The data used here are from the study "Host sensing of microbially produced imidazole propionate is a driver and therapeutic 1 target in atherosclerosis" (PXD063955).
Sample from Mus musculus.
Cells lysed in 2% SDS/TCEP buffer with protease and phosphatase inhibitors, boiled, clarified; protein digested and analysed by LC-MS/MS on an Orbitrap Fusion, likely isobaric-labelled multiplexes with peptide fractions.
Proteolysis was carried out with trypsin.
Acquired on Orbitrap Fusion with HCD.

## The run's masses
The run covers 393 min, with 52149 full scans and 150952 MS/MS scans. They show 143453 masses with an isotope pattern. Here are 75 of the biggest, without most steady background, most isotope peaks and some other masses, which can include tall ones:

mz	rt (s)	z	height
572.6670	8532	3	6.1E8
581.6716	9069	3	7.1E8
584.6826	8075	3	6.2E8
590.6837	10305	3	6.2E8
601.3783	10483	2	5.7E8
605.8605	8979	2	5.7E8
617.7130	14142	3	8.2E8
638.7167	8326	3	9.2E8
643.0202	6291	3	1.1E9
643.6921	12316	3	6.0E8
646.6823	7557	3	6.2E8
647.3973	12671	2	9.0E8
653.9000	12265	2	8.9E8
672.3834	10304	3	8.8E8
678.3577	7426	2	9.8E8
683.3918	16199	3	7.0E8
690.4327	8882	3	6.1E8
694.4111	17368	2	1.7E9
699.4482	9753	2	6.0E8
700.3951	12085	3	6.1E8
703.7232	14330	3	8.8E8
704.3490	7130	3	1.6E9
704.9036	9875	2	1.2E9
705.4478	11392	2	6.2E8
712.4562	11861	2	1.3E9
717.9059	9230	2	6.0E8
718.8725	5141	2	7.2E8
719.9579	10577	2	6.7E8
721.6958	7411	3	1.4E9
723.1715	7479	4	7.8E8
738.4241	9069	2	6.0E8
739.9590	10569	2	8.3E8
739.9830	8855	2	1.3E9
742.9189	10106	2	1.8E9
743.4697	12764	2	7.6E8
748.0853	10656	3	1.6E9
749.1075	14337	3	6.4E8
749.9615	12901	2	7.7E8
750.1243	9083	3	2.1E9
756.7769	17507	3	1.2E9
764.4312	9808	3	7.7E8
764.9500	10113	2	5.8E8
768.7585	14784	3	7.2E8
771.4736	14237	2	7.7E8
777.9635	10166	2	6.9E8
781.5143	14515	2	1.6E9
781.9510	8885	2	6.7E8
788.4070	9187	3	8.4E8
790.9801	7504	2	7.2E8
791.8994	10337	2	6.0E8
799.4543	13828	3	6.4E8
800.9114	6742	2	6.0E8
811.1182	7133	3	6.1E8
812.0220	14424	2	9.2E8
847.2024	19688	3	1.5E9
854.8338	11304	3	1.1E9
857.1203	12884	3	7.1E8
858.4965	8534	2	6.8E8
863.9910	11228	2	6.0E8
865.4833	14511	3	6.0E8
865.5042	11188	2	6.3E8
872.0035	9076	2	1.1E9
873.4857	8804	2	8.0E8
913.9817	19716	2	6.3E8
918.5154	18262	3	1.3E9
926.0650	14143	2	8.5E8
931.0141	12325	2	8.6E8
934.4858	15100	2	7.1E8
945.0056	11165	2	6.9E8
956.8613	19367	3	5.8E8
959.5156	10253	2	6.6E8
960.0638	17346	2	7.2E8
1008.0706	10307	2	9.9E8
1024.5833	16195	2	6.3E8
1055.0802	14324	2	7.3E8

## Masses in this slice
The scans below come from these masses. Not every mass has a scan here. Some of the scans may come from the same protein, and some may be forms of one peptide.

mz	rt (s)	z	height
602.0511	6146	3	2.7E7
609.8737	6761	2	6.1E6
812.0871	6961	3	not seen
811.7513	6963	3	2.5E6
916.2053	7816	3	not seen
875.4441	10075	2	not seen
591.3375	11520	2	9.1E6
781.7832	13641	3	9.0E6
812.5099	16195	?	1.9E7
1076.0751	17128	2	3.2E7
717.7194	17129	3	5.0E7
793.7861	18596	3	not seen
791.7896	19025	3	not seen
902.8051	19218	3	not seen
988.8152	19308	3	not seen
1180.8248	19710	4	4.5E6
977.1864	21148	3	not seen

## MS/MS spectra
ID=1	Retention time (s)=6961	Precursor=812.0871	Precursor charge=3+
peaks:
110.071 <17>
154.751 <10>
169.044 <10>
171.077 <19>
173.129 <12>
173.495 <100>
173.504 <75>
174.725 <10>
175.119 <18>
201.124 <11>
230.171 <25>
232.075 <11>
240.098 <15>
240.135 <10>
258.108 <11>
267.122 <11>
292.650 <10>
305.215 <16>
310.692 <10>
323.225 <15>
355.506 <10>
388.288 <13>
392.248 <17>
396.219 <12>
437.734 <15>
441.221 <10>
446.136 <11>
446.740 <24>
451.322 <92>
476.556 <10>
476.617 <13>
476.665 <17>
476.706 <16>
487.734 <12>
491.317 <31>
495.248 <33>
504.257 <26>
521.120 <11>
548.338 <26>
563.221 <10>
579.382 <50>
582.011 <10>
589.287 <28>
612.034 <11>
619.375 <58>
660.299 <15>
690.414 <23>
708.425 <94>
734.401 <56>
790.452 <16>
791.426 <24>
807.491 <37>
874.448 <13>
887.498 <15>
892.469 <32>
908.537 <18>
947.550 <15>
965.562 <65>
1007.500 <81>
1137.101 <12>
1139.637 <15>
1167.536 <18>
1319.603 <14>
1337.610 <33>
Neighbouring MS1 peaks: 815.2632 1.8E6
Ions assigned: [(451.322, "y1"), (579.382, "y2"), (708.425, "y3"), (807.491, "y4"), (908.537, "y5"), (965.562, "y6"), (392.248, "b1"), (491.317, "b2"), (548.338, "b3"), (619.375, "b4"), (734.401, "b5"), (791.426, "b6"), (892.469, "b7"), (1007.500, "b8"), (1167.536, "b9"), (690.414, "y3-H2O"), (947.550, "y6-H2O"), (1337.610, "b11-H2O"), (173.129, "internal SI-CO"), (201.124, "internal SI"), (240.098, "internal EQ-H2O"), (258.108, "internal EQ"), (305.215, "whole tag")]
Best hit: [TMTpro]-SVGADGTDC[Carbamidomethyl]TSIGTVEQK[TMTpro] selected as M+1 (99%)
Protein: Death-inducer obliterator 1 (Dido1, Q8C9B9)

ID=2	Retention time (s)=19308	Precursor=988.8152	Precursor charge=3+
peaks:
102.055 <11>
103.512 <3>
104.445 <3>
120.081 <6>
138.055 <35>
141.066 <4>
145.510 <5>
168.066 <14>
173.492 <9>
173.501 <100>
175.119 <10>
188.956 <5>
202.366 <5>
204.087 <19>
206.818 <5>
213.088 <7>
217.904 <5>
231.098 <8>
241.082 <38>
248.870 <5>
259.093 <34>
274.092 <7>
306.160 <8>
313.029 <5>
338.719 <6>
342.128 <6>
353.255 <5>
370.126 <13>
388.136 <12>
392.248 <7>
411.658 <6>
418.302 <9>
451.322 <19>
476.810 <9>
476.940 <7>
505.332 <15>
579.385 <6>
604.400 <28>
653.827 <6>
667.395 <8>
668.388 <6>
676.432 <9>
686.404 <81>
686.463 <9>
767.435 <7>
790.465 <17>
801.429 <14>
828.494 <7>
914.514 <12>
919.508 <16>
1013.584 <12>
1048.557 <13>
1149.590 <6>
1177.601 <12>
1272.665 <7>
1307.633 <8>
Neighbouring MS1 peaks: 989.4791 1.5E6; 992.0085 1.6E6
Ions assigned: [(175.119, "y1"), (306.160, "y2"), (686.404, "y6"), (801.429, "y7"), (914.514, "y8"), (1013.584, "y9"), (392.248, "b1"), (505.332, "b2"), (604.400, "b3"), (790.465, "b5"), (919.508, "b6"), (1048.557, "b7"), (1177.601, "b8"), (370.126, "internal EEE-H2O"), (388.136, "internal EEE"), (102.055, "imm. E")]
Best hit: [TMTpro]-SLVGEEEEEEEEEEVLDPLGIMR (99%)
Protein: HCLS1-binding protein 3 (Hs1bp3, Q3TC93)

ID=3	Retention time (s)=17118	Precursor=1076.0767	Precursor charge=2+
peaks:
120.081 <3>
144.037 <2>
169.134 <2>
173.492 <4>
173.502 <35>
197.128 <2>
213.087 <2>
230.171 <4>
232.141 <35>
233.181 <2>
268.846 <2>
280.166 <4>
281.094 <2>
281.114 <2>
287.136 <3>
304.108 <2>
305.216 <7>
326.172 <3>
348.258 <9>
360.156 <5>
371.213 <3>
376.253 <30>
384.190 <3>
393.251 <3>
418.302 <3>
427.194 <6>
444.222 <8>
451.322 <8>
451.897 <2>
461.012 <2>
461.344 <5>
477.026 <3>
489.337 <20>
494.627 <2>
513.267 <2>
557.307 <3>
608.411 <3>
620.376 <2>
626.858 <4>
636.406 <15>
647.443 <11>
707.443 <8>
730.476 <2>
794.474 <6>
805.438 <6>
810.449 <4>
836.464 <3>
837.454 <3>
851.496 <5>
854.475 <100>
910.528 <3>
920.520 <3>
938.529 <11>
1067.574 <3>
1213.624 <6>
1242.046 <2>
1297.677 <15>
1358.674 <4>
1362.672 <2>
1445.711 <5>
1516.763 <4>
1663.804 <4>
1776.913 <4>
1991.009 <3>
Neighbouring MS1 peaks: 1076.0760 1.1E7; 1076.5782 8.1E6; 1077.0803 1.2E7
Ions assigned: [(232.141, "y2"), (444.222, "y4"), (557.307, "y5"), (854.475, "y8"), (1213.624, "y11"), (376.253, "b1"), (489.337, "b2"), (636.406, "b3"), (707.443, "b4"), (794.474, "b5"), (851.496, "b6"), (938.529, "b7"), (1297.677, "b10"), (427.194, "y4-NH3"), (836.464, "y8-H2O"), (837.454, "y8-NH3"), (920.520, "b7-H2O"), (348.258, "a1"), (461.344, "a2"), (608.411, "a3"), (910.528, "a7"), (169.134, "internal PV-CO"), (197.128, "internal PV"), (213.087, "internal DP"), (326.172, "internal LPD"), (360.156, "internal PFD"), (120.081, "imm. F"), (305.216, "whole tag")]
Best hit: [TMTpro]-AIFASGSPFDPVTLPDGR (99%)
Protein: NADP-dependent malic enzyme (Me1, P06801)

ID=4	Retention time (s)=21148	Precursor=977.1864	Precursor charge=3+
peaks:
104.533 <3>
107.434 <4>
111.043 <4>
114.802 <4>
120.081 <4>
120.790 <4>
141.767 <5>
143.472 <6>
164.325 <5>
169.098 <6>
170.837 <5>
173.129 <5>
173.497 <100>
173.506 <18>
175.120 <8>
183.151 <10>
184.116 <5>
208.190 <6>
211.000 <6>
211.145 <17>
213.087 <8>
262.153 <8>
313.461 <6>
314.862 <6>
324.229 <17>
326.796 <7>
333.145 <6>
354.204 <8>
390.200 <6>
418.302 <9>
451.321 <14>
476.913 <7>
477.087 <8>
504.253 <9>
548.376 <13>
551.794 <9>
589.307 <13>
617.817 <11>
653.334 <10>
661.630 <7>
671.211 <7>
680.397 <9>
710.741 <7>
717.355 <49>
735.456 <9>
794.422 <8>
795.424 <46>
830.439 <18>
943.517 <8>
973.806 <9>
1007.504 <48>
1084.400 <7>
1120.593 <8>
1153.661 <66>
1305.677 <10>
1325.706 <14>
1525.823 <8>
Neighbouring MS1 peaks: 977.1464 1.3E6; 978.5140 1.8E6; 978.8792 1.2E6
Ions assigned: [(175.120, "y1"), (262.153, "y2"), (717.355, "y7"), (830.439, "y8"), (943.517, "y9"), (1153.661, "y11"), (1325.706, "y13"), (1525.823, "y15"), (418.302, "b1"), (680.397, "b3"), (795.424, "b4"), (1007.504, "b6"), (1120.593, "b7"), (1305.677, "b10"), (169.098, "internal PA"), (183.151, "internal PL-CO"), (211.145, "internal PL"), (213.087, "internal DP"), (324.229, "internal PLL"), (120.081, "imm. F")]
Best hit: [TMTpro]-LFDDPDLGGAVSLGDPLLLPAASESR (99%)
Protein: HCLS1-binding protein 3 (Hs1bp3, Q3TC93)

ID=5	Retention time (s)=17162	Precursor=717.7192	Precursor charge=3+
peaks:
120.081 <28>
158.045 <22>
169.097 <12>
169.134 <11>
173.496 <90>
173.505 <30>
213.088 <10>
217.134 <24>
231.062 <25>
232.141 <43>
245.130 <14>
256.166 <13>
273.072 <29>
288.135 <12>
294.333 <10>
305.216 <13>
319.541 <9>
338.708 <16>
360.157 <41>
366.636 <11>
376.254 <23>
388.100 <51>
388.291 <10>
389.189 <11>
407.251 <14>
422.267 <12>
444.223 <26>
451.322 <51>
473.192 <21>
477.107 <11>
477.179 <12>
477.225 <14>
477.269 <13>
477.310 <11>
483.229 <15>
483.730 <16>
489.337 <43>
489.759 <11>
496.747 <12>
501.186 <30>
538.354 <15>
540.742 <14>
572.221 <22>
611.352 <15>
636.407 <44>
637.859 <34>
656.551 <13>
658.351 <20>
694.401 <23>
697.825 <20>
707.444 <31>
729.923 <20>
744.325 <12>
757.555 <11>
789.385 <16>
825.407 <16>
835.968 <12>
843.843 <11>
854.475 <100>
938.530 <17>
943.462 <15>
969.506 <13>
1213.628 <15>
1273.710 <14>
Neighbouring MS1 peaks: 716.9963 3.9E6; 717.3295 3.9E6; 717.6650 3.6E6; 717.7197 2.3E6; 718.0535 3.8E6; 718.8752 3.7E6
Same neutral mass as scan 3, at another charge. Recurring here: that scan's b2, b3, b4, b7, y2, y4, y8 and y11.
Ions assigned: [(232.141, "y2"), (444.223, "y4"), (658.351, "y6"), (854.475, "y8"), (969.506, "y9"), (1213.628, "y11"), (376.254, "b1"), (489.337, "b2"), (636.407, "b3"), (707.444, "b4"), (938.530, "b7"), (360.157, "internal PFD"), (120.081, "imm. F"), (305.216, "whole tag")]
Best hit: [TMTpro]-AIFASGSPFDPVTLPDGR (99%)
Protein: NADP-dependent malic enzyme (Me1, P06801)

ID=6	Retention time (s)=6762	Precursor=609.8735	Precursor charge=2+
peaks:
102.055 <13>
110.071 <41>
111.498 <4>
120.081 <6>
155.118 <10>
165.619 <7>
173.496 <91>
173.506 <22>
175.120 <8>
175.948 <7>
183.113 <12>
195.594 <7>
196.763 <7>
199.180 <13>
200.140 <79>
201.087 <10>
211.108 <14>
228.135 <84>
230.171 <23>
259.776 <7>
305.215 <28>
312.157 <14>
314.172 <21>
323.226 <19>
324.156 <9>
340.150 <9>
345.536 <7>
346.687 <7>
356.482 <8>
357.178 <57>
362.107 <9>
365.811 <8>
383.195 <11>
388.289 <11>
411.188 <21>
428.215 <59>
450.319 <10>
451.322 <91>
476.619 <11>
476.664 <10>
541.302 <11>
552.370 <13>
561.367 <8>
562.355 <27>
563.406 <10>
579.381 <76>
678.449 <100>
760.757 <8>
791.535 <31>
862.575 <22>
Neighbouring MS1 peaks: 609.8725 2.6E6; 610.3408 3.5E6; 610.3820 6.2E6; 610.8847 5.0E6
Ions assigned: [(451.322, "y1"), (579.381, "y2"), (678.449, "y3"), (791.535, "y4"), (862.575, "y5"), (228.135, "b2"), (357.178, "b3"), (428.215, "b4"), (541.302, "b5"), (561.367, "y2-H2O"), (562.355, "y2-NH3"), (211.108, "b2-NH3"), (340.150, "b3-NH3"), (411.188, "b4-NH3"), (200.140, "a2"), (201.087, "internal EA"), (314.172, "internal LEA"), (102.055, "imm. E"), (305.215, "whole tag")]
Best hit: NLEAIVQK[TMTpro] (99%)
Protein: NADP-dependent malic enzyme (Me1, P06801)

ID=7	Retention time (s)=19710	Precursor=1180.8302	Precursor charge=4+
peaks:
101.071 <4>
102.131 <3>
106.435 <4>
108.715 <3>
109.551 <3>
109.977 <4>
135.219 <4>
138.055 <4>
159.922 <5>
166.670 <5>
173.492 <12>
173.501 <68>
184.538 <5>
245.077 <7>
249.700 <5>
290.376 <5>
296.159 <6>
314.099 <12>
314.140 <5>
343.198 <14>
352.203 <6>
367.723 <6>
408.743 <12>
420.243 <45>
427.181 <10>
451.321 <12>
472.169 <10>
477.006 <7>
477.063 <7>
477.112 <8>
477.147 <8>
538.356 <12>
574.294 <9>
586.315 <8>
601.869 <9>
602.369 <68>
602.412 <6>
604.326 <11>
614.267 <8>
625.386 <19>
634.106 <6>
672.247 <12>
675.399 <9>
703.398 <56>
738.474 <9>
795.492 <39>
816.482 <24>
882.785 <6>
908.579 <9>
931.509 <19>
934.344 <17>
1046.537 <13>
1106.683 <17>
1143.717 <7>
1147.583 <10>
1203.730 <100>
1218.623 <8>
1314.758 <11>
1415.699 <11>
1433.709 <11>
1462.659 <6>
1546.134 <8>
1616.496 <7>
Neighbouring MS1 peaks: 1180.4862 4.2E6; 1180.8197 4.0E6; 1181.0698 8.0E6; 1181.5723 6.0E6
Ions assigned: [(451.321, "y1"), (538.356, "y2"), (625.386, "y3"), (738.474, "y4"), (795.492, "y5"), (908.579, "y6"), (1106.683, "y8"), (1203.730, "y9"), (602.369, "y9++"), (420.243, "b1"), (604.326, "b3"), (703.398, "b4"), (816.482, "b5"), (931.509, "b6"), (1046.537, "b7"), (1147.583, "b8"), (1218.623, "b9"), (1433.709, "b11"), (1314.758, "y10-NH3"), (586.315, "b3-H2O"), (1415.699, "b11-H2O"), (675.399, "a4"), (245.077, "internal DE"), (296.159, "internal PPT"), (472.169, "internal PGDSD"), (101.071, "imm. Q")]
Best hit: [TMTpro]-DPSVLDDTASQPGDSDEAFDFFEQQDEVQPPTLGLSSK[TMTpro] (90%)
Protein: HCLS1-binding protein 3 (Hs1bp3, Q3TC93)

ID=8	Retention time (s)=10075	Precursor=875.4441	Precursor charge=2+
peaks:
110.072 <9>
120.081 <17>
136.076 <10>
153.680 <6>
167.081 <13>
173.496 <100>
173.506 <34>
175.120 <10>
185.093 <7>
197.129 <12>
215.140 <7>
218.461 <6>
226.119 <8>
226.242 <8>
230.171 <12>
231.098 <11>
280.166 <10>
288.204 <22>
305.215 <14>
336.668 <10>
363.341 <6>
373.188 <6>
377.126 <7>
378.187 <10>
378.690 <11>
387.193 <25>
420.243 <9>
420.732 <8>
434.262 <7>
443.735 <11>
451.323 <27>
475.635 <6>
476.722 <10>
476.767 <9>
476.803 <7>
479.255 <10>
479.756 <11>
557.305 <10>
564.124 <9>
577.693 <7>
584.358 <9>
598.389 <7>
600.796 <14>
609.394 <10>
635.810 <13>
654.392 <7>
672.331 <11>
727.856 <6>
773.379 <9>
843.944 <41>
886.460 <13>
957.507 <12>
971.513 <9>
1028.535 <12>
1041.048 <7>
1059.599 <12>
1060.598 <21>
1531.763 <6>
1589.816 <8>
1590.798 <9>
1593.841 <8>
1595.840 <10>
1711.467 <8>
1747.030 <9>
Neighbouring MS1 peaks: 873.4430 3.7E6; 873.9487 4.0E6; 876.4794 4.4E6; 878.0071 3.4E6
Ions assigned: [(420.243, "b1"), (557.305, "b2"), (672.331, "b3"), (773.379, "b4"), (886.460, "b5"), (957.507, "b6"), (479.255, "b6++"), (600.796, "b8++"), (110.072, "imm. H"), (120.081, "imm. F"), (305.215, "whole tag"), (479.756, "b6++ iso1")]
Best hit: [TMTpro]-DHDTLAQDSPSLF (60%)
Protein: HCLS1-binding protein 3 (Hs1bp3, Q3TC93), if the peptide is right

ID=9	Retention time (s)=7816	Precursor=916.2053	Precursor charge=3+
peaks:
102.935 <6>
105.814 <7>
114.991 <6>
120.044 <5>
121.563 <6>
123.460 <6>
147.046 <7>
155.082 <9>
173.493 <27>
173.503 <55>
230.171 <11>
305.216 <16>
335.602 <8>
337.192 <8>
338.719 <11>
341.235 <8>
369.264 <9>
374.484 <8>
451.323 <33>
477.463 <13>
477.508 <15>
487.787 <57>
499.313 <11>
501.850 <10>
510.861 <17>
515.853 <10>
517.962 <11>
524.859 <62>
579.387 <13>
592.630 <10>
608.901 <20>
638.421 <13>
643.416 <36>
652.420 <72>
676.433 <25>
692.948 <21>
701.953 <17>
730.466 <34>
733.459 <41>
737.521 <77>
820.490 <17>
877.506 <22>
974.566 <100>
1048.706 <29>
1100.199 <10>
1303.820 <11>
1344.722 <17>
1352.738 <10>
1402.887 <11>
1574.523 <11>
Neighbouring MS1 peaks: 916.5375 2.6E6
Ions assigned: [(451.323, "y1"), (579.387, "y2"), (676.433, "y3"), (338.719, "y3++"), (733.459, "y4"), (820.490, "y5"), (877.506, "y6"), (974.566, "y7"), (487.787, "y7++"), (1344.722, "y11"), (737.521, "b1"), (369.264, "b1++"), (1048.706, "b4"), (524.859, "b4++"), (608.901, "b6++"), (1303.820, "b7"), (652.420, "b7++"), (1402.887, "b8"), (701.953, "b8++"), (730.466, "b9++"), (515.853, "b4-H2O++"), (643.416, "b7-H2O++"), (692.948, "b8-H2O++"), (155.082, "internal GP"), (305.216, "whole tag")]
Best hit: [TMTpro]-K[TMTpro]PTLPASVGPSEPGSGPQK[TMTpro] (99%)
Protein: HCLS1-binding protein 3 (Hs1bp3, Q3TC93)

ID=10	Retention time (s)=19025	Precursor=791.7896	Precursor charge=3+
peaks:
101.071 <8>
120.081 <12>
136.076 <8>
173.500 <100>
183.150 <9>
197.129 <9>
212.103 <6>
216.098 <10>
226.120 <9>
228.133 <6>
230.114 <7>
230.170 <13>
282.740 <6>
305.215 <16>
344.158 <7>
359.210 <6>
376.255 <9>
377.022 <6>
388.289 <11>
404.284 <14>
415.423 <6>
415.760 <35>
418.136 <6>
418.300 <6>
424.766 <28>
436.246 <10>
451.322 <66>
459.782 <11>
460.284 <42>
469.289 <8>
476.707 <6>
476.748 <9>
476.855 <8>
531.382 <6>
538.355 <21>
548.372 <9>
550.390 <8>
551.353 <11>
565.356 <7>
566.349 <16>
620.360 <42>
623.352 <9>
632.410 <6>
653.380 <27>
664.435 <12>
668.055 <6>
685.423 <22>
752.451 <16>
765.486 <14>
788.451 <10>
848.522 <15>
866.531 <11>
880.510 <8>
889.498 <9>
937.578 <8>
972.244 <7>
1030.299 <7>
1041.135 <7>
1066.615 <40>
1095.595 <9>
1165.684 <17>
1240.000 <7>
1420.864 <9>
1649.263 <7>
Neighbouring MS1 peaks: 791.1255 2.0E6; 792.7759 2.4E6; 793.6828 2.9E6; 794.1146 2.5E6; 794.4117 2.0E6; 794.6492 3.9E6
Ions assigned: [(451.322, "y1"), (566.349, "y2"), (653.380, "y3"), (752.451, "y4"), (880.510, "y5"), (1095.595, "y7"), (404.284, "b1"), (551.353, "b2"), (664.435, "b3"), (765.486, "b4"), (866.531, "b5"), (937.578, "b6"), (1066.615, "b7"), (1165.684, "b8"), (848.522, "b5-H2O"), (344.158, "internal SQQ"), (101.071, "imm. Q"), (120.081, "imm. F"), (305.215, "whole tag")]
Best hit: [TMTpro]-VFLTTAEVISQQVSDK[TMTpro] (99%)
Protein: NADP-dependent malic enzyme (Me1, P06801)

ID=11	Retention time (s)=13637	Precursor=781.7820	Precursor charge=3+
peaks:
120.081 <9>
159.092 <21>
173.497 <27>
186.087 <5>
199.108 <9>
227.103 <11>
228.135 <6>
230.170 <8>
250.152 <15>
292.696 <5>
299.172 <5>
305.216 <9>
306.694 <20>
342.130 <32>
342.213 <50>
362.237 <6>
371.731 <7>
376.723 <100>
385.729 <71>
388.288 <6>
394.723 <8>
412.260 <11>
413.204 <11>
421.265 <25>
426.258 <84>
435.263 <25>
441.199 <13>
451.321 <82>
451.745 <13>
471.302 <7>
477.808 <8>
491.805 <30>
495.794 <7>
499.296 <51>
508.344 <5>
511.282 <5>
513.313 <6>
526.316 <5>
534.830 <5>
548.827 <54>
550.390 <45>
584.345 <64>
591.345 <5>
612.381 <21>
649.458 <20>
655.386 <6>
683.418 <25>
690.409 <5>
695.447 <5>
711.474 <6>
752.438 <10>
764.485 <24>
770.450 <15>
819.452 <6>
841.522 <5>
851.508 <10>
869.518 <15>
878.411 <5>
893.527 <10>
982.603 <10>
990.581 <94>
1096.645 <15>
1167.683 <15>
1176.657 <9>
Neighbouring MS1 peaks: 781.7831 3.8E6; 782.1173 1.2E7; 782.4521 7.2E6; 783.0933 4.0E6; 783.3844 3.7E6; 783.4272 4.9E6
Ions assigned: [(451.321, "y1"), (550.390, "y2"), (649.458, "y3"), (764.485, "y4"), (893.527, "y5"), (990.581, "y6"), (495.794, "y6++"), (1176.657, "y7"), (362.237, "b1"), (499.296, "b2"), (250.152, "b2++"), (612.381, "b3"), (306.694, "b3++"), (683.418, "b4"), (342.213, "b4++"), (770.450, "b5"), (385.729, "b5++"), (869.518, "b6"), (435.263, "b6++"), (982.603, "b7"), (491.805, "b7++"), (1096.645, "b8"), (548.827, "b8++"), (1167.683, "b9"), (584.345, "b9++"), (752.438, "b5-H2O"), (376.723, "b5-H2O++"), (851.508, "b6-H2O"), (426.258, "b6-H2O++"), (471.302, "a2"), (841.522, "a6"), (186.087, "internal NA"), (199.108, "internal PE-CO"), (227.103, "internal PE"), (228.135, "internal LN"), (299.172, "internal LNA"), (342.130, "internal PED"), (441.199, "internal PEDV"), (159.092, "imm. W"), (305.216, "whole tag")]
Best hit: [TMTpro]-GHIASVLNAWPEDVVK[TMTpro] (99%)
Protein: NADP-dependent malic enzyme (Me1, P06801)

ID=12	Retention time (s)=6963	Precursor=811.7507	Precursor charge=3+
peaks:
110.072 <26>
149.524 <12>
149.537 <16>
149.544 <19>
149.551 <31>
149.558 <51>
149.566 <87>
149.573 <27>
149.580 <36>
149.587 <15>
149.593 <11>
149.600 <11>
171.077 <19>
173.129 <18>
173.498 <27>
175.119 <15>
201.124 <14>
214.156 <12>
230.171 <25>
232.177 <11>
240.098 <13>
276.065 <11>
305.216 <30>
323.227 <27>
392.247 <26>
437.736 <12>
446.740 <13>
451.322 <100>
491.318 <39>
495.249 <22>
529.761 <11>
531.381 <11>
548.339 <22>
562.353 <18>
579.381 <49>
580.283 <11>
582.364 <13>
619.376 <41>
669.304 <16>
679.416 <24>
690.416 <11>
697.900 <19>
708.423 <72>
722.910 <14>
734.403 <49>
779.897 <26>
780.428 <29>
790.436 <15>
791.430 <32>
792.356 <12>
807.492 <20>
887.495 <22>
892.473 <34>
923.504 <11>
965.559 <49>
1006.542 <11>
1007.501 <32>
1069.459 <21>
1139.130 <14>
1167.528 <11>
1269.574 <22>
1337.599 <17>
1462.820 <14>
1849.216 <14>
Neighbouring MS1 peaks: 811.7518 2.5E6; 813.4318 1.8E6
Ions assigned: [(451.322, "y1"), (579.381, "y2"), (708.423, "y3"), (807.492, "y4"), (965.559, "y6"), (392.247, "b1"), (491.318, "b2"), (548.339, "b3"), (619.376, "b4"), (734.403, "b5"), (791.430, "b6"), (892.473, "b7"), (1007.501, "b8"), (1167.528, "b9"), (562.353, "y2-NH3"), (690.416, "y3-H2O"), (1337.599, "b11-H2O"), (305.216, "whole tag")]
Best hit: [TMTpro]-SVGADGTDC[Carbamidomethyl]TSIGTVEQK[TMTpro] (99%)
Protein: Death-inducer obliterator 1 (Dido1, Q8C9B9)

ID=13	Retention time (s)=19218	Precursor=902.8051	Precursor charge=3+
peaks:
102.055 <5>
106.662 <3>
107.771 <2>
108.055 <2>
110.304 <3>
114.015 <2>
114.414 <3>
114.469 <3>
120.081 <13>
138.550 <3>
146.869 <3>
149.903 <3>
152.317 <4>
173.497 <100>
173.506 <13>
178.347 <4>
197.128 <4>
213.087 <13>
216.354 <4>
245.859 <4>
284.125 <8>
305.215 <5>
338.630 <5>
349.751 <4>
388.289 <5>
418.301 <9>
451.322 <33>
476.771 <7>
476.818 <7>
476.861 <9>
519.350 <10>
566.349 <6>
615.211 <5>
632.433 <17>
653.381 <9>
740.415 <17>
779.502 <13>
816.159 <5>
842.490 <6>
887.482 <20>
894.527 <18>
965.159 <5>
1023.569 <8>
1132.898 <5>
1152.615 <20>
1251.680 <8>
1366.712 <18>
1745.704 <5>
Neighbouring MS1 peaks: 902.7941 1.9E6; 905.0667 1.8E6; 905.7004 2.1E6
Ions assigned: [(451.322, "y1"), (566.349, "y2"), (653.381, "y3"), (740.415, "y4"), (887.482, "y5"), (418.301, "b1"), (519.350, "b2"), (632.433, "b3"), (779.502, "b4"), (894.527, "b5"), (1023.569, "b6"), (1152.615, "b7"), (1251.680, "b8"), (1366.712, "b9"), (213.087, "internal DP"), (284.125, "internal PDA"), (102.055, "imm. E"), (120.081, "imm. F"), (305.215, "whole tag")]
Best hit: [TMTpro]-LTIFDEEVDPDAGLFSSDK[TMTpro] (99%)
Protein: HCLS1-binding protein 3 (Hs1bp3, Q3TC93)

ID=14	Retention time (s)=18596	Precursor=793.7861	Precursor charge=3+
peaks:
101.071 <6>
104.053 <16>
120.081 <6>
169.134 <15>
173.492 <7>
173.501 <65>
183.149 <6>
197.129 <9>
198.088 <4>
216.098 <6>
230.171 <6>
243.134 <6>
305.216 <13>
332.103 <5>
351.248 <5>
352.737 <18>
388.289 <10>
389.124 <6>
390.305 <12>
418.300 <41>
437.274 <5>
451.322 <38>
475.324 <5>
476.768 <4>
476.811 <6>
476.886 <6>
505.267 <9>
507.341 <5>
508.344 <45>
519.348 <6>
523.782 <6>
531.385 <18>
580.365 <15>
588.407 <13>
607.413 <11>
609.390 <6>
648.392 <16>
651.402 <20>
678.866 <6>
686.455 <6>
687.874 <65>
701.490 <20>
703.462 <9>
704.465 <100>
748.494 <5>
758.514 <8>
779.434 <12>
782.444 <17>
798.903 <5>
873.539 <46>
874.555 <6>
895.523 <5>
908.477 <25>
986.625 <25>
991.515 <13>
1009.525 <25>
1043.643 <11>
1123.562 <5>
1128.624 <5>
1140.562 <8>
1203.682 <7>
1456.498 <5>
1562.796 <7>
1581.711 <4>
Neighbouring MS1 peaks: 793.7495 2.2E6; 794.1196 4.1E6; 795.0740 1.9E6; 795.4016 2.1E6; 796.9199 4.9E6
Ions assigned: [(451.322, "y1"), (508.344, "y2"), (607.413, "y3"), (704.465, "y4"), (352.737, "y4++"), (418.300, "b1"), (531.385, "b2"), (588.407, "b3"), (701.490, "b4"), (758.514, "b5"), (873.539, "b6"), (986.625, "b7"), (1043.643, "b8"), (1203.682, "b9"), (1562.796, "b13"), (686.455, "y4-H2O"), (390.305, "a1"), (169.134, "internal PV-CO"), (197.129, "internal PV"), (332.103, "internal GC[Carbamidomethyl]N"), (389.124, "internal GC[Carbamidomethyl]NG"), (104.053, "imm. M"), (305.216, "whole tag")]
Best hit: [TMTpro]-ILGLGDLGC[Carbamidomethyl]NGMGIPVGK[TMTpro] (99%)
Protein: NADP-dependent malic enzyme (Me1, P06801)
Probably mixed in: [TMTpro]-LTEMETMQSQLMAEK[TMTpro], 3+, precursor 793.42. Ions: b2 519.348, y2 580.365, b3 648.392, y3 651.402, b4 779.434, y4 782.444, y5 895.523, b5 908.477, b6 1009.525, b7 1140.562

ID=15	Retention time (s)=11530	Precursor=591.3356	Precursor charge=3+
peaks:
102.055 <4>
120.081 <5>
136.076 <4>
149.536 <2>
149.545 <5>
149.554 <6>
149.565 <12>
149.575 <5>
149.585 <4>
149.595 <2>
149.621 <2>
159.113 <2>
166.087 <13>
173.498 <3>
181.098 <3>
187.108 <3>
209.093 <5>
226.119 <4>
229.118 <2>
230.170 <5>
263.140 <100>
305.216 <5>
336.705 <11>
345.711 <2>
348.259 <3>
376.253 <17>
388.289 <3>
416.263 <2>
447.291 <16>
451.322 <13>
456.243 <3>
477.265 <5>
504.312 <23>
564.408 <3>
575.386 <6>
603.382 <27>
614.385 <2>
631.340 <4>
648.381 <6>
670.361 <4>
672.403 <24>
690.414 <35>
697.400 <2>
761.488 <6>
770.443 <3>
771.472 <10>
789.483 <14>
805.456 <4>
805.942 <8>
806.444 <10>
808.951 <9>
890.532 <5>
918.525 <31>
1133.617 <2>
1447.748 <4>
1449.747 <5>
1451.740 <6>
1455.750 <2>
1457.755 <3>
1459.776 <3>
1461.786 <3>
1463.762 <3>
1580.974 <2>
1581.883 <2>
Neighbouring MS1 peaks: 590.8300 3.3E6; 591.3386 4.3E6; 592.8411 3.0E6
Ions assigned: nothing assigned
Best hit: no peptide assigned

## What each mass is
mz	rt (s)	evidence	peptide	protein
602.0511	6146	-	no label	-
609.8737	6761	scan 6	NLEAIVQK[TMTpro]	Me1
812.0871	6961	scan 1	[TMTpro]-SVGADGTDC[Carbamidomethyl]TSIGTVEQK[TMTpro] selected as M+1	Dido1
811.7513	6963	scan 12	[TMTpro]-SVGADGTDC[Carbamidomethyl]TSIGTVEQK[TMTpro]	Dido1
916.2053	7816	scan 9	[TMTpro]-K[TMTpro]PTLPASVGPSEPGSGPQK[TMTpro]	Hs1bp3
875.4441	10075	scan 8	[TMTpro]-DHDTLAQDSPSLF (uncertain)	Hs1bp3, if the peptide is right
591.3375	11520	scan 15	no label	-
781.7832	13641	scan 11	[TMTpro]-GHIASVLNAWPEDVVK[TMTpro]	Me1
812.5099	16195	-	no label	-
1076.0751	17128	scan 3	[TMTpro]-AIFASGSPFDPVTLPDGR	Me1
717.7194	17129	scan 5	[TMTpro]-AIFASGSPFDPVTLPDGR	Me1
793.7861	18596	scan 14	[TMTpro]-ILGLGDLGC[Carbamidomethyl]NGMGIPVGK[TMTpro]	Me1
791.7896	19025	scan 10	[TMTpro]-VFLTTAEVISQQVSDK[TMTpro]	Me1
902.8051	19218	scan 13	[TMTpro]-LTIFDEEVDPDAGLFSSDK[TMTpro]	Hs1bp3
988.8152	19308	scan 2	[TMTpro]-SLVGEEEEEEEEEEVLDPLGIMR	Hs1bp3
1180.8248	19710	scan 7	[TMTpro]-DPSVLDDTASQPGDSDEAFDFFEQQDEVQPPTLGLSSK[TMTpro]	Hs1bp3
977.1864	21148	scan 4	[TMTpro]-LFDDPDLGGAVSLGDPLLLPAASESR	Hs1bp3

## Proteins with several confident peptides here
- Scans 2, 4, 7, 9 and 13: 5 peptides of HCLS1-binding protein 3 (Hs1bp3, Q3TC93). These scans cover residues 149-186, 191-213, 233-251, 269-294 and 347-365 of its 395 residues. Scan 8 may belong here too.
- Scans 3, 5, 6, 10, 11 and 14: 5 peptides of NADP-dependent malic enzyme (Me1, P06801). These scans cover residues 131-146, 156-173, 363-370, 428-445 and 477-492 of its 572 residues.